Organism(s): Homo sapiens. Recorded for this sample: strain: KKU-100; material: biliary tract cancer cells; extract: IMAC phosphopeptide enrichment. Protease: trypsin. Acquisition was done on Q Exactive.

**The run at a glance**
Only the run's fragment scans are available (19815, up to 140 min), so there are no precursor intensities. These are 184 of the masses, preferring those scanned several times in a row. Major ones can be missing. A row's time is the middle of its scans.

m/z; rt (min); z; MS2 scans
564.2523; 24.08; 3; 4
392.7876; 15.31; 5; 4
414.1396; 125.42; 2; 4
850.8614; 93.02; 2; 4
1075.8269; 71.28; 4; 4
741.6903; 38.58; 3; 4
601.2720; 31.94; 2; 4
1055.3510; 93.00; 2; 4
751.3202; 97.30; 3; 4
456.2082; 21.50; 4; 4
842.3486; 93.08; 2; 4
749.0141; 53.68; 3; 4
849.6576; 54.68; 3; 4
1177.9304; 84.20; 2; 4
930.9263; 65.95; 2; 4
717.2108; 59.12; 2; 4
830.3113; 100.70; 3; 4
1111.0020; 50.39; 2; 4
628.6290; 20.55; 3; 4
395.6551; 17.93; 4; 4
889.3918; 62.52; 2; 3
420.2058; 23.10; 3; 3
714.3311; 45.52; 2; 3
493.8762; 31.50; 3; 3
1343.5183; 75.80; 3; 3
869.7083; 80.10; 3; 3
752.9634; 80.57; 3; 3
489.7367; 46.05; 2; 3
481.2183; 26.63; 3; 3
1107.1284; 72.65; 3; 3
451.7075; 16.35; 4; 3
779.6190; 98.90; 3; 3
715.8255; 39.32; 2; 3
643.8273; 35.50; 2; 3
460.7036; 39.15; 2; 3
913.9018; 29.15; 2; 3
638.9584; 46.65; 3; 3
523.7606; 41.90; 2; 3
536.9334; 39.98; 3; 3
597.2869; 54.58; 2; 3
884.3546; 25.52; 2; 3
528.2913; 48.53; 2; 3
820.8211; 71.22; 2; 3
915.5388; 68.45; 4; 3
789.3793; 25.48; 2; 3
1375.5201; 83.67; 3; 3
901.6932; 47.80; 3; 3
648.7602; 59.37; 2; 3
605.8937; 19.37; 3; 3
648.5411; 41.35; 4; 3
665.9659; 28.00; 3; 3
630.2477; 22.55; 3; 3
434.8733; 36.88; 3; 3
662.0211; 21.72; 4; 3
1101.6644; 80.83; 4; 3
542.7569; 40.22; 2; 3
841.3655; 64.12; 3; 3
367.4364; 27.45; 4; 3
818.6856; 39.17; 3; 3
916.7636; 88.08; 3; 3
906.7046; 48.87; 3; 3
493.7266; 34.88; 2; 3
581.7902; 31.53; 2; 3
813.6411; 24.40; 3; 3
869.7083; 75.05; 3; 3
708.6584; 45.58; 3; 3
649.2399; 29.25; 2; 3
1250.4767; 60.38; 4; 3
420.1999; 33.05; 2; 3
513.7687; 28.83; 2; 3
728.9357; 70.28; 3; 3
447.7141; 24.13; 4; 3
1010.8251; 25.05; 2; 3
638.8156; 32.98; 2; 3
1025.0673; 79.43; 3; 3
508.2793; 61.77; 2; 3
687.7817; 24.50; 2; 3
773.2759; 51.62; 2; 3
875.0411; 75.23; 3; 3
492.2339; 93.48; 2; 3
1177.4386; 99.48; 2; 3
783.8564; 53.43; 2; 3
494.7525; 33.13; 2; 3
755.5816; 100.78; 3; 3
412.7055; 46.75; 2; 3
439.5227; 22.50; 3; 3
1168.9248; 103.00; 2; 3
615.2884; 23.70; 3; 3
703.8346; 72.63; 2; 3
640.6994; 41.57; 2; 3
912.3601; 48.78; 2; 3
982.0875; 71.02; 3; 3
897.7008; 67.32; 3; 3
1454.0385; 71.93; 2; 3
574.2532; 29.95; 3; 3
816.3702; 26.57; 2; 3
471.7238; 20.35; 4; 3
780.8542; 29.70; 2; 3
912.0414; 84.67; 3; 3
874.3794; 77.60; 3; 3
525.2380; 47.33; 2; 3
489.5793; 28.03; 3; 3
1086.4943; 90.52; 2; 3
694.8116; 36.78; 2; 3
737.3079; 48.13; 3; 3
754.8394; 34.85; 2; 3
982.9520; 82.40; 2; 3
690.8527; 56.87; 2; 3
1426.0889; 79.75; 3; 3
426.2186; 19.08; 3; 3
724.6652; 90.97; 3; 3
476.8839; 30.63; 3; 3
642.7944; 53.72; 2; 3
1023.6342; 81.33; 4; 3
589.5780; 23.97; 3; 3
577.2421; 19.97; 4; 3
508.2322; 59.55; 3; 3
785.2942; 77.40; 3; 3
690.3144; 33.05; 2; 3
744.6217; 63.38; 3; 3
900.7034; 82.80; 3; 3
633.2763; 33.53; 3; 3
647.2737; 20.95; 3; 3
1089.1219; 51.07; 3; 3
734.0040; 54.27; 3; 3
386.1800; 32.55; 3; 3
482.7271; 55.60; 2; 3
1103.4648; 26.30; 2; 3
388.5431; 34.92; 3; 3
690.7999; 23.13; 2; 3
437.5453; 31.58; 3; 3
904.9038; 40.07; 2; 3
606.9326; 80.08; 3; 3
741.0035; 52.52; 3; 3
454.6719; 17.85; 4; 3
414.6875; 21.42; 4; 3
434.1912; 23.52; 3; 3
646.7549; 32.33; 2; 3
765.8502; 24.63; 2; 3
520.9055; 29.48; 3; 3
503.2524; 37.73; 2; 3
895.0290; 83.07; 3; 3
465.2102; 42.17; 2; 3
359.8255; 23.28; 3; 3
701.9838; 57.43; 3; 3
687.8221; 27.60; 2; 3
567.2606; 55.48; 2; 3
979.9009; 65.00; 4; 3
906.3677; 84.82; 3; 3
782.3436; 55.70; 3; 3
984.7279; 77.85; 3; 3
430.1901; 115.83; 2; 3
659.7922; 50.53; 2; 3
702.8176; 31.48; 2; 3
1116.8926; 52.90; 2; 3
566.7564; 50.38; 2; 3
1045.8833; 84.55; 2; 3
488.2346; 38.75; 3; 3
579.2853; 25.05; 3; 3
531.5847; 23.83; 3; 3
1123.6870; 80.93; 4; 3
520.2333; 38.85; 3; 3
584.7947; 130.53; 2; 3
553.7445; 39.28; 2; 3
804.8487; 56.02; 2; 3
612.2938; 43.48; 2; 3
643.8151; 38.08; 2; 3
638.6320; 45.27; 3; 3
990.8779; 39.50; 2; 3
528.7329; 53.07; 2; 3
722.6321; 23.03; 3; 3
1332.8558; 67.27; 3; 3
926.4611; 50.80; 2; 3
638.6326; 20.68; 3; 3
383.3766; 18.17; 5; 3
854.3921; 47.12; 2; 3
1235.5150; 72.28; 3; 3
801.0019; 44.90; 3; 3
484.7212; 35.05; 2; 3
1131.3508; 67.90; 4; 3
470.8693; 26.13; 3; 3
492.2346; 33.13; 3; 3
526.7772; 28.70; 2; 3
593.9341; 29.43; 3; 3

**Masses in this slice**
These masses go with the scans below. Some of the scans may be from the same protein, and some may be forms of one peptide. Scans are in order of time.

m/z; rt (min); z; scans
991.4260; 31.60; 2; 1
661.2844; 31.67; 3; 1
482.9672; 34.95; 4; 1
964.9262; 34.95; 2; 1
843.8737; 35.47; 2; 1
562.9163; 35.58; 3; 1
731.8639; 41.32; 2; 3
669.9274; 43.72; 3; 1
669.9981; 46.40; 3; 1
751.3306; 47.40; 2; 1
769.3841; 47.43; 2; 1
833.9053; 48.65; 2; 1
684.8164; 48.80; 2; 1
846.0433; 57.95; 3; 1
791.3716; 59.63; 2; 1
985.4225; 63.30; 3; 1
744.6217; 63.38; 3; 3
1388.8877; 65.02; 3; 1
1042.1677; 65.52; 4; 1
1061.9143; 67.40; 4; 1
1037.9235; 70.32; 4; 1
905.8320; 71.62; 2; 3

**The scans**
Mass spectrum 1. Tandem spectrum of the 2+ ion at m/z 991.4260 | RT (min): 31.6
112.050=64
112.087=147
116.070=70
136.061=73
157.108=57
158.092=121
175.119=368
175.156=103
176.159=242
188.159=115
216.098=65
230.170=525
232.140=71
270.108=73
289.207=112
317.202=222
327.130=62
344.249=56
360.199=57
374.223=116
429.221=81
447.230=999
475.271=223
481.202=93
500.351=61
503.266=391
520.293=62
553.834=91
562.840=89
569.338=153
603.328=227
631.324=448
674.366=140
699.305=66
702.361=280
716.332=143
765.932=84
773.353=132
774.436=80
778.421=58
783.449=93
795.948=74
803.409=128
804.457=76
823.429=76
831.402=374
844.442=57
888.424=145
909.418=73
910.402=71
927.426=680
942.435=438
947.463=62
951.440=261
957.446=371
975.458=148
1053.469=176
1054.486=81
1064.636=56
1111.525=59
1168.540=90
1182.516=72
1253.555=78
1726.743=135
Suggested sequence: (+229.16)-SGEQAEGS(+79.97)PGGPGDSQGR
Confidence: almost certain, 99%
Also possible: none close
Source protein: Cyclin-dependent kinase inhibitor 1 (CDKN1A, P38936)
Explained peaks: 175.12 -> y1+, 232.14 -> y2+, 360.20 -> y3+, 447.23 -> y4+, 716.33 -> y7+, 773.35 -> y8+, 927.43 -> y10+, 317.20 -> b1+, 374.22 -> b2+, 503.27 -> b3+, 631.32 -> b4+, 702.36 -> b5+, 831.40 -> b6+, 888.42 -> b7+, 157.11 -> y1-H2O+, 158.09 -> y1-NH3+, 429.22 -> y4-H2O+, 699.31 -> y7-NH3+, 909.42 -> y10-H2O+, 910.40 -> y10-NH3+, 1053.47 -> y12-H3PO4+, 1182.52 -> y13-H3PO4+, 1253.56 -> y14-H3PO4+, 957.45 -> b8-H3PO4+, 1111.53 -> b10-H3PO4+, 1168.54 -> b11-H3PO4+, 289.21 -> a1+, 475.27 -> a3+, 603.33 -> a4+, 674.37 -> a5+, 803.41 -> a6+, 942.44 -> p-H3PO4++, 216.10 -> internal SQ, 270.11 -> internal PGD, 327.13 -> internal GPGD, 481.20 -> internal PGGPGD, 112.09 -> immonium R-NH3, 230.17 -> whole tag

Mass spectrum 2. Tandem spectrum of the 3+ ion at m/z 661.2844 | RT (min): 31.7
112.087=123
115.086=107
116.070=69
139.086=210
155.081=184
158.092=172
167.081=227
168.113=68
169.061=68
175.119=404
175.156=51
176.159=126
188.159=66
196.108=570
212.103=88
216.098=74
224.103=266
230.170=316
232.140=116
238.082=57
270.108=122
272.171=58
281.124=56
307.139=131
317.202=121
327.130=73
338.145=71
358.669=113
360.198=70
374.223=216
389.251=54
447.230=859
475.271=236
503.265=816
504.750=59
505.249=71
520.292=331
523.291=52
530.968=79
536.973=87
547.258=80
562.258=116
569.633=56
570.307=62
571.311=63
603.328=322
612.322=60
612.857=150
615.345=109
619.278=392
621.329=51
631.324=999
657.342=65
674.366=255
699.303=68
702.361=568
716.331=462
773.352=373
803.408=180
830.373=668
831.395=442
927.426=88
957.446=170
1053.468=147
Same neutral mass as scan 1, at another charge and at about the same time. Recurring here: that scan's b6+, y1+, y2+, y3+, y4+, y7+, y8+ and y10+.
Suggested sequence: (+229.16)-SGEQAEGS(+79.97)PGGPGDSQGR
Confidence: almost certain, 99%
Also possible: none close
Source protein: Cyclin-dependent kinase inhibitor 1 (CDKN1A, P38936)
Explained peaks: 175.12 -> y1+, 232.14 -> y2+, 360.20 -> y3+, 447.23 -> y4+, 562.26 -> y5+, 619.28 -> y6+, 716.33 -> y7+, 358.67 -> y7++, 773.35 -> y8+, 830.37 -> y9+, 927.43 -> y10+, 317.20 -> b1+, 374.22 -> b2+, 503.27 -> b3+, 631.32 -> b4+, 702.36 -> b5+, 831.40 -> b6+, 158.09 -> y1-NH3+, 699.30 -> y7-NH3+, 1053.47 -> y12-H3PO4+, 957.45 -> b8-H3PO4+, 475.27 -> a3+, 603.33 -> a4+, 674.37 -> a5+, 803.41 -> a6+, 155.08 -> internal PG, 212.10 -> internal PGG, 216.10 -> internal SQ, 270.11 -> internal PGD, 327.13 -> internal GPGD, 112.09 -> immonium R-NH3, 230.17 -> whole tag

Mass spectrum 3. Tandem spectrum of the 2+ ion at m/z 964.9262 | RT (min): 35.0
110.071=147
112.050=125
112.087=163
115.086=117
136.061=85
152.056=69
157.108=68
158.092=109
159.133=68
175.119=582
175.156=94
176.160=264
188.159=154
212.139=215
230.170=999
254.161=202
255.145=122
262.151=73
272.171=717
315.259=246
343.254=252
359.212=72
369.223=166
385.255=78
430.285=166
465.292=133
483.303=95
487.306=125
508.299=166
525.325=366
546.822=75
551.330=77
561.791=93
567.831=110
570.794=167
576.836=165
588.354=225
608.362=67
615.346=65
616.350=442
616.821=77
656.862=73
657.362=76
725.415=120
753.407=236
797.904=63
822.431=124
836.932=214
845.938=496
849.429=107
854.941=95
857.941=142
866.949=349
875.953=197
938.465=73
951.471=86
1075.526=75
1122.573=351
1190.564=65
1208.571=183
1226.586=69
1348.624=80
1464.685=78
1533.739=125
Suggested sequence: (+229.16)-LSGEHSESS(+79.97)T(+79.97)PRPR
Confidence: about even, 40%
Also possible: (+229.16)-LSGEHSES(+79.97)ST(+79.97)PRPR - less likely, 35%; (+229.16)-LSGEHS(+79.97)ESST(+79.97)PRPR - less likely, 20%
The site of the modification is ambiguous.
Source protein: Pogo transposable element with ZNF domain (POGZ, Q7Z3K3)
Explained peaks, assuming the first: 175.12 -> y1+, 272.17 -> y2+, 525.33 -> y4+, 343.25 -> b1+, 430.29 -> b2+, 487.31 -> b3+, 616.35 -> b4+, 753.41 -> b5+, 157.11 -> y1-H2O+, 158.09 -> y1-NH3+, 254.16 -> y2-H2O+, 255.15 -> y2-NH3+, 508.30 -> y4-NH3+, 608.36 -> y5-H3PO4+, 822.43 -> b6-H2O+, 951.47 -> b7-H2O+, 315.26 -> a1+, 588.35 -> a4+, 725.42 -> a5+, 110.07 -> immonium H, 112.09 -> immonium R-NH3, 230.17 -> whole tag

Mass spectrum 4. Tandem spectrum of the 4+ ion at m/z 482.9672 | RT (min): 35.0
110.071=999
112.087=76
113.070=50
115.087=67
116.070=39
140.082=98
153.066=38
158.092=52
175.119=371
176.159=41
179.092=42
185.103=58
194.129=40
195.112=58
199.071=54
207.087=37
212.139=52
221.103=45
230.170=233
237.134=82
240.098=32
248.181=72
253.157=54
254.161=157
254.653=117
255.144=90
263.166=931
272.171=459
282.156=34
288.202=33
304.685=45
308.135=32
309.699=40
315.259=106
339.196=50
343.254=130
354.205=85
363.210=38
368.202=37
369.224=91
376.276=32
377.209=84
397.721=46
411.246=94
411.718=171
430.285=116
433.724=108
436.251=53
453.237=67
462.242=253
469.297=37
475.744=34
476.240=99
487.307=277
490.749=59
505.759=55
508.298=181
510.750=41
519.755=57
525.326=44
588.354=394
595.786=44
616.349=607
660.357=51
Suggested sequence: (+229.16)-LSGEHS(+79.97)ESST(+79.97)PRPR
Confidence: highly likely, 90%
Also possible: none close
Source protein: Pogo transposable element with ZNF domain (POGZ, Q7Z3K3)
Explained peaks: 175.12 -> y1+, 272.17 -> y2+, 525.33 -> y4+, 263.17 -> y4++, 343.25 -> b1+, 430.29 -> b2+, 487.31 -> b3+, 616.35 -> b4+, 377.21 -> b5++, 158.09 -> y1-NH3+, 254.16 -> y2-H2O+, 255.14 -> y2-NH3+, 411.25 -> y3-NH3+, 508.30 -> y4-NH3+, 254.65 -> y4-NH3++, 304.69 -> y5-H3PO4++, 469.30 -> b3-H2O+, 368.20 -> b5-H2O++, 411.72 -> b6-H3PO4++, 476.24 -> b7-H3PO4++, 519.76 -> b8-H3PO4++, 315.26 -> a1+, 588.35 -> a4+, 110.07 -> immonium H, 112.09 -> immonium R-NH3, 230.17 -> whole tag

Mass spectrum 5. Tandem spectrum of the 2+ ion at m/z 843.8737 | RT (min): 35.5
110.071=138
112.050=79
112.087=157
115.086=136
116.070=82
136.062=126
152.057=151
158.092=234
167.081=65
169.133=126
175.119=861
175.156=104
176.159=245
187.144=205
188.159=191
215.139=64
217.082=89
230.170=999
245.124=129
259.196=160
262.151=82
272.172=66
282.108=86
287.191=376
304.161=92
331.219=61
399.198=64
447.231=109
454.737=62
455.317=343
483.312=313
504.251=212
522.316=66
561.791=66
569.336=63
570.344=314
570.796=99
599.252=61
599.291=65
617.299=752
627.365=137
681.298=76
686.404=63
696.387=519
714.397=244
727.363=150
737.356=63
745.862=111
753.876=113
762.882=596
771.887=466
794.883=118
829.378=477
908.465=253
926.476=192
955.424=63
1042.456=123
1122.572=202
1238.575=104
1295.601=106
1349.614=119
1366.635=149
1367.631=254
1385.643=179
Suggested sequence: (+229.16)-GPVSGS(+79.97)PDSM(+15.99)NASR
Confidence: more likely than not, 75%
Also possible: (+229.16)-GPVSGSPDS(+79.97)M(+15.99)NASR - less likely, 25%
The site of the modification is ambiguous.
Source protein: Inhibitor of nuclear factor kappa-B kinase subunit beta (IKBKB, O14920)
Explained peaks, assuming the first: 175.12 -> y1+, 262.15 -> y2+, 447.23 -> y4+, 681.30 -> y6+, 287.19 -> b1+, 483.31 -> b3+, 570.34 -> b4+, 627.37 -> b5+, 158.09 -> y1-NH3+, 245.12 -> y2-NH3+, 617.30 -> y6-CH4SO+, 829.38 -> y8-CH4SO+, 696.39 -> b6-H3PO4+, 908.47 -> b8-H3PO4+, 259.20 -> a1+, 455.32 -> a3+, 794.88 -> p-H3PO4++, 112.09 -> immonium R-NH3, 230.17 -> whole tag

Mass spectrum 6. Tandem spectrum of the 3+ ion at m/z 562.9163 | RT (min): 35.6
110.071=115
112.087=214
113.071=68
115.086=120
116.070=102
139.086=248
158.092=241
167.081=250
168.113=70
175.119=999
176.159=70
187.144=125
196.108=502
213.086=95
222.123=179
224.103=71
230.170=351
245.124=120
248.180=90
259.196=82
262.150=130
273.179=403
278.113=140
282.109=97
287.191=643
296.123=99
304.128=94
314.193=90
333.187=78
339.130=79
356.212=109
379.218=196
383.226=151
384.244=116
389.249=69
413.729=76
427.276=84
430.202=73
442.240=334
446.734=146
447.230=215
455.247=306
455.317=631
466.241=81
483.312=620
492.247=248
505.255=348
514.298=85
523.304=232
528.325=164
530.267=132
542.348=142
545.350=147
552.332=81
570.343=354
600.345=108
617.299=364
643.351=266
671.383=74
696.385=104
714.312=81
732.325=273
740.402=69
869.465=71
Suggested sequence: (+229.16)-GPVSGS(+79.97)PDSM(+15.99)NASR
Confidence: more likely than not, 80%
Also possible: (+229.16)-GPVSGSPDS(+79.97)M(+15.99)NASR - less likely, 20%
The site of the modification is ambiguous.
Source protein: Inhibitor of nuclear factor kappa-B kinase subunit beta (IKBKB, O14920)
Explained peaks, assuming the first: 175.12 -> y1+, 262.15 -> y2+, 333.19 -> y3+, 447.23 -> y4+, 287.19 -> b1+, 384.24 -> b2+, 483.31 -> b3+, 570.34 -> b4+, 158.09 -> y1-NH3+, 245.12 -> y2-NH3+, 430.20 -> y4-NH3+, 530.27 -> y5-CH4SO+, 617.30 -> y6-CH4SO+, 732.33 -> y7-CH4SO+, 552.33 -> b4-H2O+, 696.39 -> b6-H3PO4+, 259.20 -> a1+, 455.32 -> a3+, 542.35 -> a4+, 112.09 -> immonium R-NH3, 230.17 -> whole tag

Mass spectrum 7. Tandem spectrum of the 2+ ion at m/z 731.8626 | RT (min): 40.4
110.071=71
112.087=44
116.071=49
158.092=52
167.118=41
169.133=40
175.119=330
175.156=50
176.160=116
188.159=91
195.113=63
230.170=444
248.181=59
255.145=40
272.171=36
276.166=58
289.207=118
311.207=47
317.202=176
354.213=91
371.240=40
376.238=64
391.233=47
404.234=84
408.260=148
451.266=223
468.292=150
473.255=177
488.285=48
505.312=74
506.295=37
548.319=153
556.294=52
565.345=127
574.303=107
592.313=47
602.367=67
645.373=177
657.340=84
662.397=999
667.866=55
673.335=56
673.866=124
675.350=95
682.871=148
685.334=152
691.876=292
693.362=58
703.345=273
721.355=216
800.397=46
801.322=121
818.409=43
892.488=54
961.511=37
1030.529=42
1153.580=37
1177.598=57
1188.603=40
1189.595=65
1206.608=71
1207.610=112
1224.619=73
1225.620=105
Suggested sequence: (+229.16)-SSS(+79.97)TEPPPPVR
Confidence: almost certain, 98%
Also possible: none close
Source protein: Cleavage and polyadenylation specificity factor subunit 7 (CPSF7, Q8N684)
Explained peaks: 175.12 -> y1+, 371.24 -> y3+, 468.29 -> y4+, 565.35 -> y5+, 662.40 -> y6+, 892.49 -> y8+, 317.20 -> b1+, 404.23 -> b2+, 801.32 -> b5+, 158.09 -> y1-NH3+, 354.21 -> y3-NH3+, 451.27 -> y4-NH3+, 548.32 -> y5-NH3+, 645.37 -> y6-NH3+, 961.51 -> y9-H3PO4+, 473.26 -> b3-H3PO4+, 574.30 -> b4-H3PO4+, 703.35 -> b5-H3PO4+, 800.40 -> b6-H3PO4+, 289.21 -> a1+, 376.24 -> a2+, 682.87 -> p-H3PO4++, 167.12 -> internal PP-CO, 195.11 -> internal PP, 391.23 -> internal PPPV, 488.29 -> internal PPPPV, 112.09 -> immonium R-NH3, 230.17 -> whole tag

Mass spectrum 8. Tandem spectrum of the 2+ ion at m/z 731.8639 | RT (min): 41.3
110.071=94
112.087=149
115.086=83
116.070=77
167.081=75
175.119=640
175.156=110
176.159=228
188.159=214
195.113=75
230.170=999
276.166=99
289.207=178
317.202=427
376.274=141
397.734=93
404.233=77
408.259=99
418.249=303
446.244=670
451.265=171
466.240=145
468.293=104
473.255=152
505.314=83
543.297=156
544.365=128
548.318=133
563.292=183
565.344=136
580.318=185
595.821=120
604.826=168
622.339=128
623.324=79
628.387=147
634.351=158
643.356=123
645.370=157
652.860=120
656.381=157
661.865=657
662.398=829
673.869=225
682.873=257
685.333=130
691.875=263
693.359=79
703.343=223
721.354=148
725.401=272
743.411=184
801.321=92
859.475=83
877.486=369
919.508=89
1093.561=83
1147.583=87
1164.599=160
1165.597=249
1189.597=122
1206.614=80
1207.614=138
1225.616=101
The same precursor as scan 7. Recurring here: that scan's b1+, b2+, b5+, y1+, y4+, y5+ and y6+.
Suggested sequence: (+229.16)-SSS(+79.97)TEPPPPVR
Confidence: more likely than not, 80%
Also possible: (+229.16)-SSST(+79.97)EPPPPVR - less likely, 15%
The site of the modification is ambiguous.
Source protein: Cleavage and polyadenylation specificity factor subunit 7 (CPSF7, Q8N684)
Explained peaks, assuming the first: 175.12 -> y1+, 468.29 -> y4+, 565.34 -> y5+, 662.40 -> y6+, 317.20 -> b1+, 404.23 -> b2+, 801.32 -> b5+, 451.27 -> y4-NH3+, 548.32 -> y5-NH3+, 645.37 -> y6-NH3+, 473.26 -> b3-H3PO4+, 703.34 -> b5-H3PO4+, 289.21 -> a1+, 682.87 -> p-H3PO4++, 112.09 -> immonium R-NH3, 230.17 -> whole tag

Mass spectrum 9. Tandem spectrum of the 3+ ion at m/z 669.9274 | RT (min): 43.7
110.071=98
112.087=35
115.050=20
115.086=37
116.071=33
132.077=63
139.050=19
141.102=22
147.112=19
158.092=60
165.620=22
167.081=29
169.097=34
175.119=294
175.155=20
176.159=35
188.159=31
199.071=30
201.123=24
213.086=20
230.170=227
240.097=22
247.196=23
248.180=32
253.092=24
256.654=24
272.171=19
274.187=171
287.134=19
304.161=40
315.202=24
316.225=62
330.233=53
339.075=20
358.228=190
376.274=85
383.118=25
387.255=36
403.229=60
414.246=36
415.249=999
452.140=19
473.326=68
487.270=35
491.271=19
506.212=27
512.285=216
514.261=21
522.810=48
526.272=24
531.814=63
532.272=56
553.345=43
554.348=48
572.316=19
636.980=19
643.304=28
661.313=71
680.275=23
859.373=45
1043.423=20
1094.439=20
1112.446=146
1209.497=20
Suggested sequence: (+229.16)-QGPPC(+57.02)S(+79.97)DS(+79.97)EEEVER
Confidence: almost certain, 99%
Also possible: none close
Source protein: Ribosomal RNA-processing protein 8 (RRP8, O43159)
Explained peaks: 175.12 -> y1+, 304.16 -> y2+, 403.23 -> y3+, 532.27 -> y4+, 661.31 -> y5+, 358.23 -> b1+, 415.25 -> b2+, 158.09 -> y1-NH3+, 287.13 -> y2-NH3+, 514.26 -> y4-H2O+, 643.30 -> y5-H2O+, 859.37 -> y7-H3PO4+, 330.23 -> a1+, 387.26 -> a2+, 112.09 -> immonium R-NH3, 230.17 -> whole tag

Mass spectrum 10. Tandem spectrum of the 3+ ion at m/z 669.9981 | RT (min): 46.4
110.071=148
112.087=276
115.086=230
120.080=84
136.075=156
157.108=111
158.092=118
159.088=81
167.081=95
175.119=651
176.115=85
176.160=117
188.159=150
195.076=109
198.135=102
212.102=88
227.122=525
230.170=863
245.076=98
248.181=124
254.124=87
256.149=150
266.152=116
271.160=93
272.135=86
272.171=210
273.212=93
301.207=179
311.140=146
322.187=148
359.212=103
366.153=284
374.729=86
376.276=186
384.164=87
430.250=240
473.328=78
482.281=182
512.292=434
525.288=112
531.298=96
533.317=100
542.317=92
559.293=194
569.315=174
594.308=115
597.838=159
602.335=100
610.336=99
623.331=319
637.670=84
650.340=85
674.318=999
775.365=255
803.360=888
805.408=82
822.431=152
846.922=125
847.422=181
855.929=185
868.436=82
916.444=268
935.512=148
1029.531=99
Suggested sequence: (+229.16)-AEEDEILNRS(+79.97)PRNR
Confidence: almost certain, 99%
Also possible: none close
Source protein: Calnexin (CANX, P27824)
Explained peaks: 175.12 -> y1+, 542.32 -> y4+, 301.21 -> b1+, 430.25 -> b2+, 559.29 -> b3+, 674.32 -> b4+, 803.36 -> b5+, 916.44 -> b6+, 1029.53 -> b7+, 650.34 -> b9++, 157.11 -> y1-H2O+, 158.09 -> y1-NH3+, 272.14 -> y2-NH3+, 525.29 -> y4-NH3+, 594.31 -> y9-H2O++, 805.41 -> y13-H3PO4++, 273.21 -> a1+, 531.30 -> a3+, 775.37 -> a5+, 112.09 -> immonium R-NH3, 230.17 -> whole tag

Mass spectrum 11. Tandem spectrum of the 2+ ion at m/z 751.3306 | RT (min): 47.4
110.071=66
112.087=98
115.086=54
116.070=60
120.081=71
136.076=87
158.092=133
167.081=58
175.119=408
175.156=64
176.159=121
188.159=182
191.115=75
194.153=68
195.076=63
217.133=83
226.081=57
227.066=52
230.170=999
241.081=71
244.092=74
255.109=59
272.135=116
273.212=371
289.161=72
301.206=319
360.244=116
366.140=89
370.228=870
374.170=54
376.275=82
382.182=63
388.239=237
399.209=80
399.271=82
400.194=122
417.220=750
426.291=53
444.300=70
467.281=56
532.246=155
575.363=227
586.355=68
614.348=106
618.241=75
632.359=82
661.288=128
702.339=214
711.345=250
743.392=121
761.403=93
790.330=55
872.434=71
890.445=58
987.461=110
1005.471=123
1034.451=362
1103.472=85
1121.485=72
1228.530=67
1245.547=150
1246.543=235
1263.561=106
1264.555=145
Suggested sequence: (+229.16)-AS(+79.97)PFEEDQNR
Confidence: almost certain, 99%
Also possible: none close
Source protein: Pumilio homolog 2 (PUM2, Q8TB72)
Explained peaks: 175.12 -> y1+, 289.16 -> y2+, 417.22 -> y3+, 532.25 -> y4+, 661.29 -> y5+, 790.33 -> y6+, 1034.45 -> y8+, 301.21 -> b1+, 158.09 -> y1-NH3+, 272.14 -> y2-NH3+, 399.21 -> y3-H2O+, 400.19 -> y3-NH3+, 1103.47 -> y9-H3PO4+, 370.23 -> b2-H3PO4+, 467.28 -> b3-H3PO4+, 614.35 -> b4-H3PO4+, 743.39 -> b5-H3PO4+, 872.43 -> b6-H3PO4+, 987.46 -> b7-H3PO4+, 273.21 -> a1+, 702.34 -> p-H3PO4++, 244.09 -> internal DQ, 374.17 -> internal PFE, 618.24 -> internal PFEED, 112.09 -> immonium R-NH3, 120.08 -> immonium F, 230.17 -> whole tag

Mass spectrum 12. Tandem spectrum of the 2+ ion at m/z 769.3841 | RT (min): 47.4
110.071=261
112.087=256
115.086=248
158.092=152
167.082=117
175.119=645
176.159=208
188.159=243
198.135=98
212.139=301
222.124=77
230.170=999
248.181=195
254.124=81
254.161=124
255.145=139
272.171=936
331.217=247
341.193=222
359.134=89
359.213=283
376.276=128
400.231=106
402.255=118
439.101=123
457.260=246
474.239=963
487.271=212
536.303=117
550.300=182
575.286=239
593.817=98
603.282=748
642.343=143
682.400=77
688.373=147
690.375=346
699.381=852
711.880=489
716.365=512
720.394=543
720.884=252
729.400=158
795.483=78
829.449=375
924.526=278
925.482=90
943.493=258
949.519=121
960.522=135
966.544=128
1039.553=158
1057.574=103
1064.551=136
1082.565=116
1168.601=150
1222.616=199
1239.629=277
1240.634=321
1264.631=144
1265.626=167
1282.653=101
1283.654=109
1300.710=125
Suggested sequence: (+229.16)-EDEILNRS(+79.97)PR
Confidence: almost certain, 99%
Also possible: none close
Source protein: Calnexin (CANX, P27824)
Explained peaks: 175.12 -> y1+, 272.17 -> y2+, 359.21 -> b1+, 474.24 -> b2+, 603.28 -> b3+, 716.37 -> b4+, 829.45 -> b5+, 943.49 -> b6+, 550.30 -> b7++, 158.09 -> y1-NH3+, 254.16 -> y2-H2O+, 255.15 -> y2-NH3+, 341.19 -> y3-H3PO4+, 966.54 -> y8-H3PO4+, 925.48 -> b6-H2O+, 1082.57 -> b7-NH3+, 331.22 -> a1+, 575.29 -> a3+, 688.37 -> a4+, 720.39 -> p-H3PO4++, 112.09 -> immonium R-NH3, 230.17 -> whole tag

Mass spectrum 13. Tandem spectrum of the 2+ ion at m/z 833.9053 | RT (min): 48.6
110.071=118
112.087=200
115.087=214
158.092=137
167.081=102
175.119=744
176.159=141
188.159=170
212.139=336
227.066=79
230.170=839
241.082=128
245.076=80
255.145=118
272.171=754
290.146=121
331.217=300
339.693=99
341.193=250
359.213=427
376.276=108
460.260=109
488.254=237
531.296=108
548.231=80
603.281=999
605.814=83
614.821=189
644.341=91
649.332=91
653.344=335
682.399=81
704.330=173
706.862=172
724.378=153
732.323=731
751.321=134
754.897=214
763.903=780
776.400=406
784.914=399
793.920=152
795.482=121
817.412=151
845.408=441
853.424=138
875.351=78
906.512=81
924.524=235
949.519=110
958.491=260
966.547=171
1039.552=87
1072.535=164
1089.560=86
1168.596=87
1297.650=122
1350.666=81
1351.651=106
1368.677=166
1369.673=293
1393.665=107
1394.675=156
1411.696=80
Relative to scan 12, the neutral mass is about 129.04 Da heavier. Shared peaks include that scan's b1+, y1+ and y2+. Moved by the same mass: that scan's b2+ to 603.28 (b3+ here), b3+ to 732.32 (b4+ here), b4+ to 845.41 (b5+ here), b5+ to 958.49 (b6+ here), b6+ to 1072.54 (b7+ here).
Suggested sequence: (+229.16)-EEDEILNRS(+79.97)PR
Confidence: almost certain, 99%
Also possible: none close
Source protein: Calnexin (CANX, P27824)
Explained peaks: 175.12 -> y1+, 272.17 -> y2+, 359.21 -> b1+, 488.25 -> b2+, 603.28 -> b3+, 732.32 -> b4+, 845.41 -> b5+, 958.49 -> b6+, 1072.54 -> b7+, 614.82 -> b8++, 158.09 -> y1-NH3+, 255.15 -> y2-NH3+, 341.19 -> y3-H3PO4+, 966.55 -> y8-H3PO4+, 605.81 -> b8-H2O++, 1297.65 -> b9-H3PO4+, 649.33 -> b9-H3PO4++, 331.22 -> a1+, 460.26 -> a2+, 704.33 -> a4+, 817.41 -> a5+, 784.91 -> p-H3PO4++, 227.07 -> internal ED-H2O, 245.08 -> internal ED, 112.09 -> immonium R-NH3, 230.17 -> whole tag

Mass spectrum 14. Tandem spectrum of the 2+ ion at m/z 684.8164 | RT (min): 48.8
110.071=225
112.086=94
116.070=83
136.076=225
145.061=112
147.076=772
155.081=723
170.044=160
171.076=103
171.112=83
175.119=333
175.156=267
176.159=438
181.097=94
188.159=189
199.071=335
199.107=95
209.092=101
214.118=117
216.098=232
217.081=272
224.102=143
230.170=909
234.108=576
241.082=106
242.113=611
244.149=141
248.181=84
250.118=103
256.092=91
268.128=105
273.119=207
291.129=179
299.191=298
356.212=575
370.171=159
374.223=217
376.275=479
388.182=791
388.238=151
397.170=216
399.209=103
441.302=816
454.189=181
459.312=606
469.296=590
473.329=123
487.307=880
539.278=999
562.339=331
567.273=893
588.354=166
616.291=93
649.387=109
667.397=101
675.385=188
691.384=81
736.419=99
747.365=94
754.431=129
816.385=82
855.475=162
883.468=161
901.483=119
Suggested sequence: (+229.16)-S(+79.97)GIPTSEPGSQ
Confidence: almost certain, 99%
Also possible: none close
Source protein: Dedicator of cytokinesis protein 5 (DOCK5, Q9H7D0)
Explained peaks: 147.08 -> y1+, 234.11 -> y2+, 291.13 -> y3+, 388.18 -> y4+, 397.17 -> b1+, 454.19 -> b2+, 567.27 -> b3+, 216.10 -> y2-H2O+, 217.08 -> y2-NH3+, 273.12 -> y3-H2O+, 370.17 -> y4-H2O+, 356.21 -> b2-H3PO4+, 469.30 -> b3-H3PO4+, 667.40 -> b5-H3PO4+, 747.37 -> b5-H2O+, 754.43 -> b6-H3PO4+, 883.47 -> b7-H3PO4+, 539.28 -> a3+, 224.10 -> internal PGS-H2O, 242.11 -> internal PGS, 230.17 -> whole tag

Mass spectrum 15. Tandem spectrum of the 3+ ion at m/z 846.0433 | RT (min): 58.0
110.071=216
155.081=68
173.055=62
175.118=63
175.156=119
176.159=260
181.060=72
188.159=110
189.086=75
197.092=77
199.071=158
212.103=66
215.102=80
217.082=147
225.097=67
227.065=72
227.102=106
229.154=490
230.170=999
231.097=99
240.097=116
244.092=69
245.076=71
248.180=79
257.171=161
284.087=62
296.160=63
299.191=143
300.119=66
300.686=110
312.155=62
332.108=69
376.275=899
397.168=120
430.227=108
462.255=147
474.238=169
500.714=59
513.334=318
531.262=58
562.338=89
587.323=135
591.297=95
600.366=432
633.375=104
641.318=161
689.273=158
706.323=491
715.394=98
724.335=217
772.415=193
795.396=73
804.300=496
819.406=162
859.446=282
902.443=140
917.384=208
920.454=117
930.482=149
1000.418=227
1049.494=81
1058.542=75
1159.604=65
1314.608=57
Suggested sequence: (+229.16)-S(+79.97)YEDLTESEDGAASGDSHK(+229.16)
Confidence: almost certain, 99%
Also possible: none close
Source protein: Vacuolar fusion protein MON1 homolog A (MON1A, Q86VX9)
Explained peaks: 376.28 -> y1+, 513.33 -> y2+, 257.17 -> y2++, 600.37 -> y3+, 300.69 -> y3++, 715.39 -> y4+, 772.42 -> y5+, 859.45 -> y6+, 430.23 -> y6++, 930.48 -> y7+, 1058.54 -> y9+, 397.17 -> b1+, 689.27 -> b3+, 804.30 -> b4+, 917.38 -> b5+, 462.26 -> b2-H3PO4+, 591.30 -> b3-H3PO4+, 706.32 -> b4-H3PO4+, 819.41 -> b5-H3PO4+, 920.45 -> b6-H3PO4+, 1000.42 -> b6-H2O+, 1049.49 -> b7-H3PO4+, 173.06 -> internal DG, 189.09 -> internal ES-CO, 199.07 -> internal ES-H2O, 217.08 -> internal ES, 225.10 -> internal SH, 227.07 -> internal ED-H2O, 231.10 -> internal TE, 244.09 -> internal DGA, 245.08 -> internal ED, 332.11 -> internal SED, 110.07 -> immonium H, 230.17 -> whole tag

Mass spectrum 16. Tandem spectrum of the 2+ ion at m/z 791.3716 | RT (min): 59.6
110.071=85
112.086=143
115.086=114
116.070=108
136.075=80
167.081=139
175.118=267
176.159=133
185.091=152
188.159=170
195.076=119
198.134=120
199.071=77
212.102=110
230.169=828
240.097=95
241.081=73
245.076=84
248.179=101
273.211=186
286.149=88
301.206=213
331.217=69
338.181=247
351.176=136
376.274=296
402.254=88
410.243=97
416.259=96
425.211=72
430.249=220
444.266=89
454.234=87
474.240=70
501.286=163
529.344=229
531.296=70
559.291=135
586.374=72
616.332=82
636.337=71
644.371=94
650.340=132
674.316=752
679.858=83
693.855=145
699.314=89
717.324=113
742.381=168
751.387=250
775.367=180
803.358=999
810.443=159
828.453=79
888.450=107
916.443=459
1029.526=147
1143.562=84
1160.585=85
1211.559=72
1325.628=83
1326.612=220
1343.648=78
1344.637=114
Compared with scan 10, the neutral mass is about 426.24 Da lighter. Shared peaks include that scan's b1+, b2+, b3+, b4+, b5+, b6+, b7+ and b9++. Moved by the same mass: that scan's y4+ to 116.07 (y1+ here).
Suggested sequence: (+229.16)-AEEDEILNRS(+79.97)P
Confidence: almost certain, 99%
Also possible: none close
Source protein: Calnexin (CANX, P27824)
Explained peaks: 116.07 -> y1+, 301.21 -> b1+, 430.25 -> b2+, 559.29 -> b3+, 674.32 -> b4+, 803.36 -> b5+, 916.44 -> b6+, 1029.53 -> b7+, 1143.56 -> b8+, 650.34 -> b9++, 185.09 -> y2-H3PO4+, 810.44 -> y7-H3PO4+, 273.21 -> a1+, 402.25 -> a2+, 531.30 -> a3+, 775.37 -> a5+, 888.45 -> a6+, 742.38 -> p-H3PO4++, 112.09 -> immonium R-NH3, 230.17 -> whole tag

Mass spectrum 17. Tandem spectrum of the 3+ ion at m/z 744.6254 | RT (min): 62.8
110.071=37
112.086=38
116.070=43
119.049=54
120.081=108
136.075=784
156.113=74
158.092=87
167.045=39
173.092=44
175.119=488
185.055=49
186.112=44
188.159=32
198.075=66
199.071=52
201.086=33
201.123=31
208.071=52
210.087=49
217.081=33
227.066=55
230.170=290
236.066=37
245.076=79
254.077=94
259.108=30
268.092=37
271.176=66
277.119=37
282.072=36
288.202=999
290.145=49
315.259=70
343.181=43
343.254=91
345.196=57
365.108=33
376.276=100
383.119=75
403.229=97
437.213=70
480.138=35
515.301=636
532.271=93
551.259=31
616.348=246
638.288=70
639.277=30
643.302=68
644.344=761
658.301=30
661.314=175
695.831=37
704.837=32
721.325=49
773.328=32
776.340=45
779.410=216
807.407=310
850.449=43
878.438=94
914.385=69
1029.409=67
Suggested sequence: (+229.16)-IGDEYAEDS(+79.97)S(+79.97)DEEDIR
Confidence: highly likely, 90%
Also possible: none close
Source protein: Ribosome biogenesis protein BOP1 (BOP1, Q14137)
Explained peaks: 175.12 -> y1+, 288.20 -> y2+, 403.23 -> y3+, 532.27 -> y4+, 661.31 -> y5+, 776.34 -> y6+, 343.25 -> b1+, 515.30 -> b3+, 644.34 -> b4+, 807.41 -> b5+, 878.44 -> b6+, 158.09 -> y1-NH3+, 271.18 -> y2-NH3+, 643.30 -> y5-H2O+, 315.26 -> a1+, 616.35 -> a4+, 779.41 -> a5+, 850.45 -> a6+, 173.09 -> internal AE-CO, 201.09 -> internal AE, 217.08 -> internal DE-CO, 227.07 -> internal DE-H2O, 245.08 -> internal DE, 112.09 -> immonium R-NH3, 136.08 -> immonium Y, 230.17 -> whole tag

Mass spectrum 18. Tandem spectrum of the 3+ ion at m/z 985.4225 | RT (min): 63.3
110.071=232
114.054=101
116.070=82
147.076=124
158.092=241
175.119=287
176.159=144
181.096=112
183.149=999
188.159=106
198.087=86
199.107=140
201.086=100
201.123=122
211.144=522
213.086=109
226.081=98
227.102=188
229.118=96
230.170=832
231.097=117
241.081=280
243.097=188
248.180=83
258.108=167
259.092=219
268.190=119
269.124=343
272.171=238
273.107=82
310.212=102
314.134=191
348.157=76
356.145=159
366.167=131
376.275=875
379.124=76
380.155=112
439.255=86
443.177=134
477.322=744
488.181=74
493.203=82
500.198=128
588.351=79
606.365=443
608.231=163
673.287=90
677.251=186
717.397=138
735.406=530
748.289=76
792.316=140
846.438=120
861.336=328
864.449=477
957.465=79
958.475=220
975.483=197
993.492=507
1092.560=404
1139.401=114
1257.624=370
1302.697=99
Suggested sequence: (+42.01)-AAPEEHDS(+79.97)PTEAS(+79.97)QPIVEEEETK(+229.16)
Confidence: about even, 50%
Also possible: (+42.01)-AAPEEHDS(+79.97)PT(+79.97)EASQPIVEEEETK(+229.16) - about even, 45%
The site of the modification is ambiguous.
Source protein: Probable ATP-dependent RNA helicase DDX47 (DDX47, Q9H0S4)
Explained peaks, assuming the first: 376.28 -> y1+, 477.32 -> y2+, 606.37 -> y3+, 735.41 -> y4+, 864.45 -> y5+, 993.49 -> y6+, 1092.56 -> y7+, 1302.70 -> y9+, 114.05 -> b1+, 792.32 -> b7+, 588.35 -> y3-H2O+, 717.40 -> y4-H2O+, 846.44 -> y5-H2O+, 975.48 -> y6-H2O+, 861.34 -> b8-H3PO4+, 1139.40 -> b10-H2O+, 310.21 -> internal PIV, 356.15 -> internal PEE, 439.26 -> internal PIVE, 493.20 -> internal PEEH, 608.23 -> internal PEEHD, 110.07 -> immonium H, 230.17 -> whole tag

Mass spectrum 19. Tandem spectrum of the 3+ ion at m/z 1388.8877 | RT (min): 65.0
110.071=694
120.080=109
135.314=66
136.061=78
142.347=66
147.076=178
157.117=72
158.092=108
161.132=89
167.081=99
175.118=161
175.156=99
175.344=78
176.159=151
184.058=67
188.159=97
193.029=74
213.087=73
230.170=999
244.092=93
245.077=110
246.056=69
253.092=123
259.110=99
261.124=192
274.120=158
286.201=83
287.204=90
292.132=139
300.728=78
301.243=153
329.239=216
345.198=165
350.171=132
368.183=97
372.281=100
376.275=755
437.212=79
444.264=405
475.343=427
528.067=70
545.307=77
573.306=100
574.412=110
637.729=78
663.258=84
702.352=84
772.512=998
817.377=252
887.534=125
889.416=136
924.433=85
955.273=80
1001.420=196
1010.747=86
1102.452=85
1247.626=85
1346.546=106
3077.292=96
Suggested sequence: (+229.16)-VDEEDS(+79.97)DEESHHDEM(+15.99)S(+79.97)EQEEELEDDPTVVK(+229.16)
Confidence: more likely than not, 75%
Also possible: (+229.16)-VDEEDS(+79.97)DEES(+79.97)HHDEM(+15.99)SEQEEELEDDPTVVK(+229.16) - less likely, 10%; (+229.16)-VDEEDSDEES(+79.97)HHDEM(+15.99)S(+79.97)EQEEELEDDPTVVK(+229.16) - less likely, 5%
The site of the modification is ambiguous.
Source protein: Mitochondrial transcription rescue factor 1 (MTRES1, Q9P0P8)
Explained peaks, assuming the first: 376.28 -> y1+, 475.34 -> y2+, 574.41 -> y3+, 772.51 -> y5+, 887.53 -> y6+, 329.24 -> b1+, 444.26 -> b2+, 573.31 -> b3+, 702.35 -> b4+, 817.38 -> b5+, 1001.42 -> b7-H3PO4+, 1346.55 -> b10-H3PO4+, 301.24 -> a1+, 545.31 -> a3+, 213.09 -> internal DP, 245.08 -> internal DE, 253.09 -> internal HD, 110.07 -> immonium H, 230.17 -> whole tag

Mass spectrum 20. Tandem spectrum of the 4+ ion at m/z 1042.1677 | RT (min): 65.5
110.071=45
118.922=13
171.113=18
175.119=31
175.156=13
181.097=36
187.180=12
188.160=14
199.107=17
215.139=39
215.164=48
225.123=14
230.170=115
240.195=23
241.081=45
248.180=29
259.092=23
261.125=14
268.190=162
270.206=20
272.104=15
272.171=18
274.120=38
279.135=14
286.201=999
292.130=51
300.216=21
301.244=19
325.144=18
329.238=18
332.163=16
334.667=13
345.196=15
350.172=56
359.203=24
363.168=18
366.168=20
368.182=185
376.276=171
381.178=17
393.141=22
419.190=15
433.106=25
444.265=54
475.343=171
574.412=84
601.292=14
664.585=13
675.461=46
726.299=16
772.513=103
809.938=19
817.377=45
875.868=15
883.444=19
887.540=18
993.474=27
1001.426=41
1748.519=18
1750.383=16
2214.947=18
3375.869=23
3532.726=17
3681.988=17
Suggested sequence: (+229.16)-VDEEDS(+79.97)DEESHHDEM(+15.99)S(+79.97)EQEEELEDDPTVVK(+229.16) at M+1
Confidence: about even, 40%
Also possible: (+229.16)-VDEEDS(+79.97)DEES(+79.97)HHDEM(+15.99)SEQEEELEDDPTVVK(+229.16) at M+1 - less likely, 35%; (+229.16)-VDEEDSDEES(+79.97)HHDEM(+15.99)S(+79.97)EQEEELEDDPTVVK(+229.16) at M+1 - less likely, 10%
The site of the modification is ambiguous.
Source protein: Mitochondrial transcription rescue factor 1 (MTRES1, Q9P0P8)
Explained peaks, assuming the first: 376.28 -> y1+, 475.34 -> y2+, 574.41 -> y3+, 675.46 -> y4+, 772.51 -> y5+, 887.54 -> y6+, 329.24 -> b1+, 444.27 -> b2+, 817.38 -> b5+, 1001.43 -> b7-H3PO4+, 301.24 -> a1+, 110.07 -> immonium H, 230.17 -> whole tag

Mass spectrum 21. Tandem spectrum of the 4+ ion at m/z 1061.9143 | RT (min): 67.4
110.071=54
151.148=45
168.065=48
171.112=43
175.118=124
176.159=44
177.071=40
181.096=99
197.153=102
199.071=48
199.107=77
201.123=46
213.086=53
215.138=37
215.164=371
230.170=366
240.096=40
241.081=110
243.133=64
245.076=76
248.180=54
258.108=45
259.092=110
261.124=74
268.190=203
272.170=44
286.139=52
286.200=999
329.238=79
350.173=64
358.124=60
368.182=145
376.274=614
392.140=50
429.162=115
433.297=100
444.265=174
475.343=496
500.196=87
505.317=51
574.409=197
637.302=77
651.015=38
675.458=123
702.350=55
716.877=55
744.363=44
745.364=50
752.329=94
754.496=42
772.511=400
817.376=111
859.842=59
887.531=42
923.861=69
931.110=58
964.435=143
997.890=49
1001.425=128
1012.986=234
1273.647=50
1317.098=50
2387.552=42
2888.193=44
Suggested sequence: (+229.16)-VDEEDS(+79.97)DEES(+79.97)HHDEM(+15.99)S(+79.97)EQEEELEDDPTVVK(+229.16)
Confidence: highly likely, 85%
Also possible: none close
Source protein: Mitochondrial transcription rescue factor 1 (MTRES1, Q9P0P8)
Explained peaks: 376.27 -> y1+, 475.34 -> y2+, 574.41 -> y3+, 675.46 -> y4+, 772.51 -> y5+, 887.53 -> y6+, 329.24 -> b1+, 444.27 -> b2+, 702.35 -> b4+, 817.38 -> b5+, 754.50 -> y5-H2O+, 1001.43 -> b7-H3PO4+, 429.16 -> internal DDPT, 110.07 -> immonium H, 230.17 -> whole tag

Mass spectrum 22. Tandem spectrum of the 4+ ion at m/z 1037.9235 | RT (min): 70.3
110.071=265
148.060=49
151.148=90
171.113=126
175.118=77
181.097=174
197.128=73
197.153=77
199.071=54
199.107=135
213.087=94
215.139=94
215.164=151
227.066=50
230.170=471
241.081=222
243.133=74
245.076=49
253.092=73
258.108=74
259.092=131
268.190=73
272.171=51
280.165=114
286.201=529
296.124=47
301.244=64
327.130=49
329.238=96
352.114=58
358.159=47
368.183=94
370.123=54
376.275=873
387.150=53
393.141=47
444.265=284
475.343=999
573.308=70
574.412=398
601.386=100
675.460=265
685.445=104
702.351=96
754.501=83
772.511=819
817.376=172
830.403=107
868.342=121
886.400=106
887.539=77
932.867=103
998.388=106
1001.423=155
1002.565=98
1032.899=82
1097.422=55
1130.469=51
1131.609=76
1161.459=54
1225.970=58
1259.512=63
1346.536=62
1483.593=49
Against scan 21, the neutral mass is about 95.96 Da lighter. Recurring here: scan 21's b4+, b5+, y1+, y2+, y3+, y4+, y5+ and y6+.
Suggested sequence: (+229.16)-VDEEDS(+79.97)DEESHHDEMS(+79.97)EQEEELEDDPTVVK(+229.16)
Confidence: almost certain, 98%
Also possible: none close
Source protein: Mitochondrial transcription rescue factor 1 (MTRES1, Q9P0P8)
Explained peaks: 376.28 -> y1+, 475.34 -> y2+, 574.41 -> y3+, 675.46 -> y4+, 772.51 -> y5+, 887.54 -> y6+, 1002.57 -> y7+, 1131.61 -> y8+, 329.24 -> b1+, 444.27 -> b2+, 573.31 -> b3+, 702.35 -> b4+, 817.38 -> b5+, 754.50 -> y5-H2O+, 886.40 -> b6-H3PO4+, 1001.42 -> b7-H3PO4+, 1130.47 -> b8-H3PO4+, 1259.51 -> b9-H3PO4+, 1346.54 -> b10-H3PO4+, 1483.59 -> b11-H3PO4+, 868.34 -> b13-H3PO4++, 932.87 -> b14-H3PO4++, 998.39 -> b15-H3PO4++, 301.24 -> a1+, 171.11 -> internal PT-CO, 181.10 -> internal PT-H2O, 199.11 -> internal PT, 213.09 -> internal DP, 215.14 -> internal EL-CO, 227.07 -> internal DE-H2O, 241.08 -> internal EE-H2O, 243.13 -> internal EL, 245.08 -> internal DE, 253.09 -> internal HD, 258.11 -> internal EQ, 259.09 -> internal EE, 358.16 -> internal LED, 387.15 -> internal EQE, 110.07 -> immonium H, 230.17 -> whole tag

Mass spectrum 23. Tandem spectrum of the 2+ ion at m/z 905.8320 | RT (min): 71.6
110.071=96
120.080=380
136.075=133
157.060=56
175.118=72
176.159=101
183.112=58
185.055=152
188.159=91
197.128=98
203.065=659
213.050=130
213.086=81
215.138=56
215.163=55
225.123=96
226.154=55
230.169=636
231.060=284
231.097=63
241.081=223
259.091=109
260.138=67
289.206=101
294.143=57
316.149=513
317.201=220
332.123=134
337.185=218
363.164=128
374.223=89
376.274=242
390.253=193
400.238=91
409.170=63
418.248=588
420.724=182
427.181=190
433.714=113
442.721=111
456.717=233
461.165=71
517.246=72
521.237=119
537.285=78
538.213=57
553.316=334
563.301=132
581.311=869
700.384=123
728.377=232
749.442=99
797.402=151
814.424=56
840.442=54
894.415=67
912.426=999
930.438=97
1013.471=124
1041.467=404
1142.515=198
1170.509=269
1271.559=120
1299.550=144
Suggested sequence: (+229.16)-STYFS(+79.97)DEEELS(+79.97)D
Confidence: almost certain, 99%
Also possible: none close
Source protein: Zinc finger CCHC-type and RNA-binding motif-containing protein 1 (ZCRB1, Q8TBF4)
Explained peaks: 317.20 -> b1+, 418.25 -> b2+, 581.31 -> b3+, 728.38 -> b4+, 203.07 -> y2-H3PO4+, 316.15 -> y3-H3PO4+, 400.24 -> b2-H2O+, 563.30 -> b3-H2O+, 797.40 -> b5-H3PO4+, 912.43 -> b6-H3PO4+, 1041.47 -> b7-H3PO4+, 1170.51 -> b8-H3PO4+, 1299.55 -> b9-H3PO4+, 289.21 -> a1+, 390.25 -> a2+, 553.32 -> a3+, 700.38 -> a4+, 231.10 -> internal EE-CO, 241.08 -> internal EE-H2O, 259.09 -> internal EE, 120.08 -> immonium F, 136.08 -> immonium Y, 230.17 -> whole tag

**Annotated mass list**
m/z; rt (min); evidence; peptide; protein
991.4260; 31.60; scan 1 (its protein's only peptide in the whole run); (+229.16)-SGEQAEGS(+79.97)PGGPGDSQGR; CDKN1A (rests on one peptide)
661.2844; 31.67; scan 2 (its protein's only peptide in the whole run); (+229.16)-SGEQAEGS(+79.97)PGGPGDSQGR; CDKN1A (rests on one peptide)
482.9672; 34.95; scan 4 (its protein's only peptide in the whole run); (+229.16)-LSGEHS(+79.97)ESST(+79.97)PRPR; POGZ (rests on one peptide)
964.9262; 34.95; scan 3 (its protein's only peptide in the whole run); (+229.16)-LSGEHSESS(+79.97)T(+79.97)PRPR (site uncertain); POGZ (rests on one peptide)
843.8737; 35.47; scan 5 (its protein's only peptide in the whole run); (+229.16)-GPVSGS(+79.97)PDSM(+15.99)NASR (site uncertain); IKBKB (rests on one peptide)
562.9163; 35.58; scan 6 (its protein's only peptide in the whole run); (+229.16)-GPVSGS(+79.97)PDSM(+15.99)NASR (site uncertain); IKBKB (rests on one peptide)
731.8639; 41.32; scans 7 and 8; (+229.16)-SSS(+79.97)TEPPPPVR; CPSF7
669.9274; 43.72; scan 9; (+229.16)-QGPPC(+57.02)S(+79.97)DS(+79.97)EEEVER; RRP8
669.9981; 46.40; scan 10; (+229.16)-AEEDEILNRS(+79.97)PRNR; CANX
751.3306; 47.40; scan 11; (+229.16)-AS(+79.97)PFEEDQNR; PUM2
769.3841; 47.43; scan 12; (+229.16)-EDEILNRS(+79.97)PR; CANX
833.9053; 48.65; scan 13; (+229.16)-EEDEILNRS(+79.97)PR; CANX
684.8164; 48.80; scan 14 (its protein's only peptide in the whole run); (+229.16)-S(+79.97)GIPTSEPGSQ; DOCK5 (rests on one peptide)
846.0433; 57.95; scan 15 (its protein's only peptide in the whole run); (+229.16)-S(+79.97)YEDLTESEDGAASGDSHK(+229.16); MON1A (rests on one peptide)
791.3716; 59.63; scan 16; (+229.16)-AEEDEILNRS(+79.97)P; CANX
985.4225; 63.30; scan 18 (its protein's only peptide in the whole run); (+42.01)-AAPEEHDS(+79.97)PTEAS(+79.97)QPIVEEEETK(+229.16) (site uncertain); DDX47 (rests on one peptide)
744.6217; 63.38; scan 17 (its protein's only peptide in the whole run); (+229.16)-IGDEYAEDS(+79.97)S(+79.97)DEEDIR; BOP1 (rests on one peptide)
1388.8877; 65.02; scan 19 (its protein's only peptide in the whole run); (+229.16)-VDEEDS(+79.97)DEESHHDEM(+15.99)S(+79.97)EQEEELEDDPTVVK(+229.16) (site uncertain); MTRES1 (rests on one peptide)
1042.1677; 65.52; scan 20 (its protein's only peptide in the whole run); (+229.16)-VDEEDS(+79.97)DEESHHDEM(+15.99)S(+79.97)EQEEELEDDPTVVK(+229.16) at M+1 (site uncertain); MTRES1 (rests on one peptide)
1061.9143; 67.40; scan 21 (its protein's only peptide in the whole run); (+229.16)-VDEEDS(+79.97)DEES(+79.97)HHDEM(+15.99)S(+79.97)EQEEELEDDPTVVK(+229.16); MTRES1 (rests on one peptide)
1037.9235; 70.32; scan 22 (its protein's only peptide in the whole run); (+229.16)-VDEEDS(+79.97)DEESHHDEMS(+79.97)EQEEELEDDPTVVK(+229.16); MTRES1 (rests on one peptide)
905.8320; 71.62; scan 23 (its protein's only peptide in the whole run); (+229.16)-STYFS(+79.97)DEEELS(+79.97)D; ZCRB1 (rests on one peptide)

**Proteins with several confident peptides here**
- Scans 10, 12, 13 and 16: 4 peptides of Calnexin (CANX, P27824). These scans cover residues 574-587 of its 592 residues.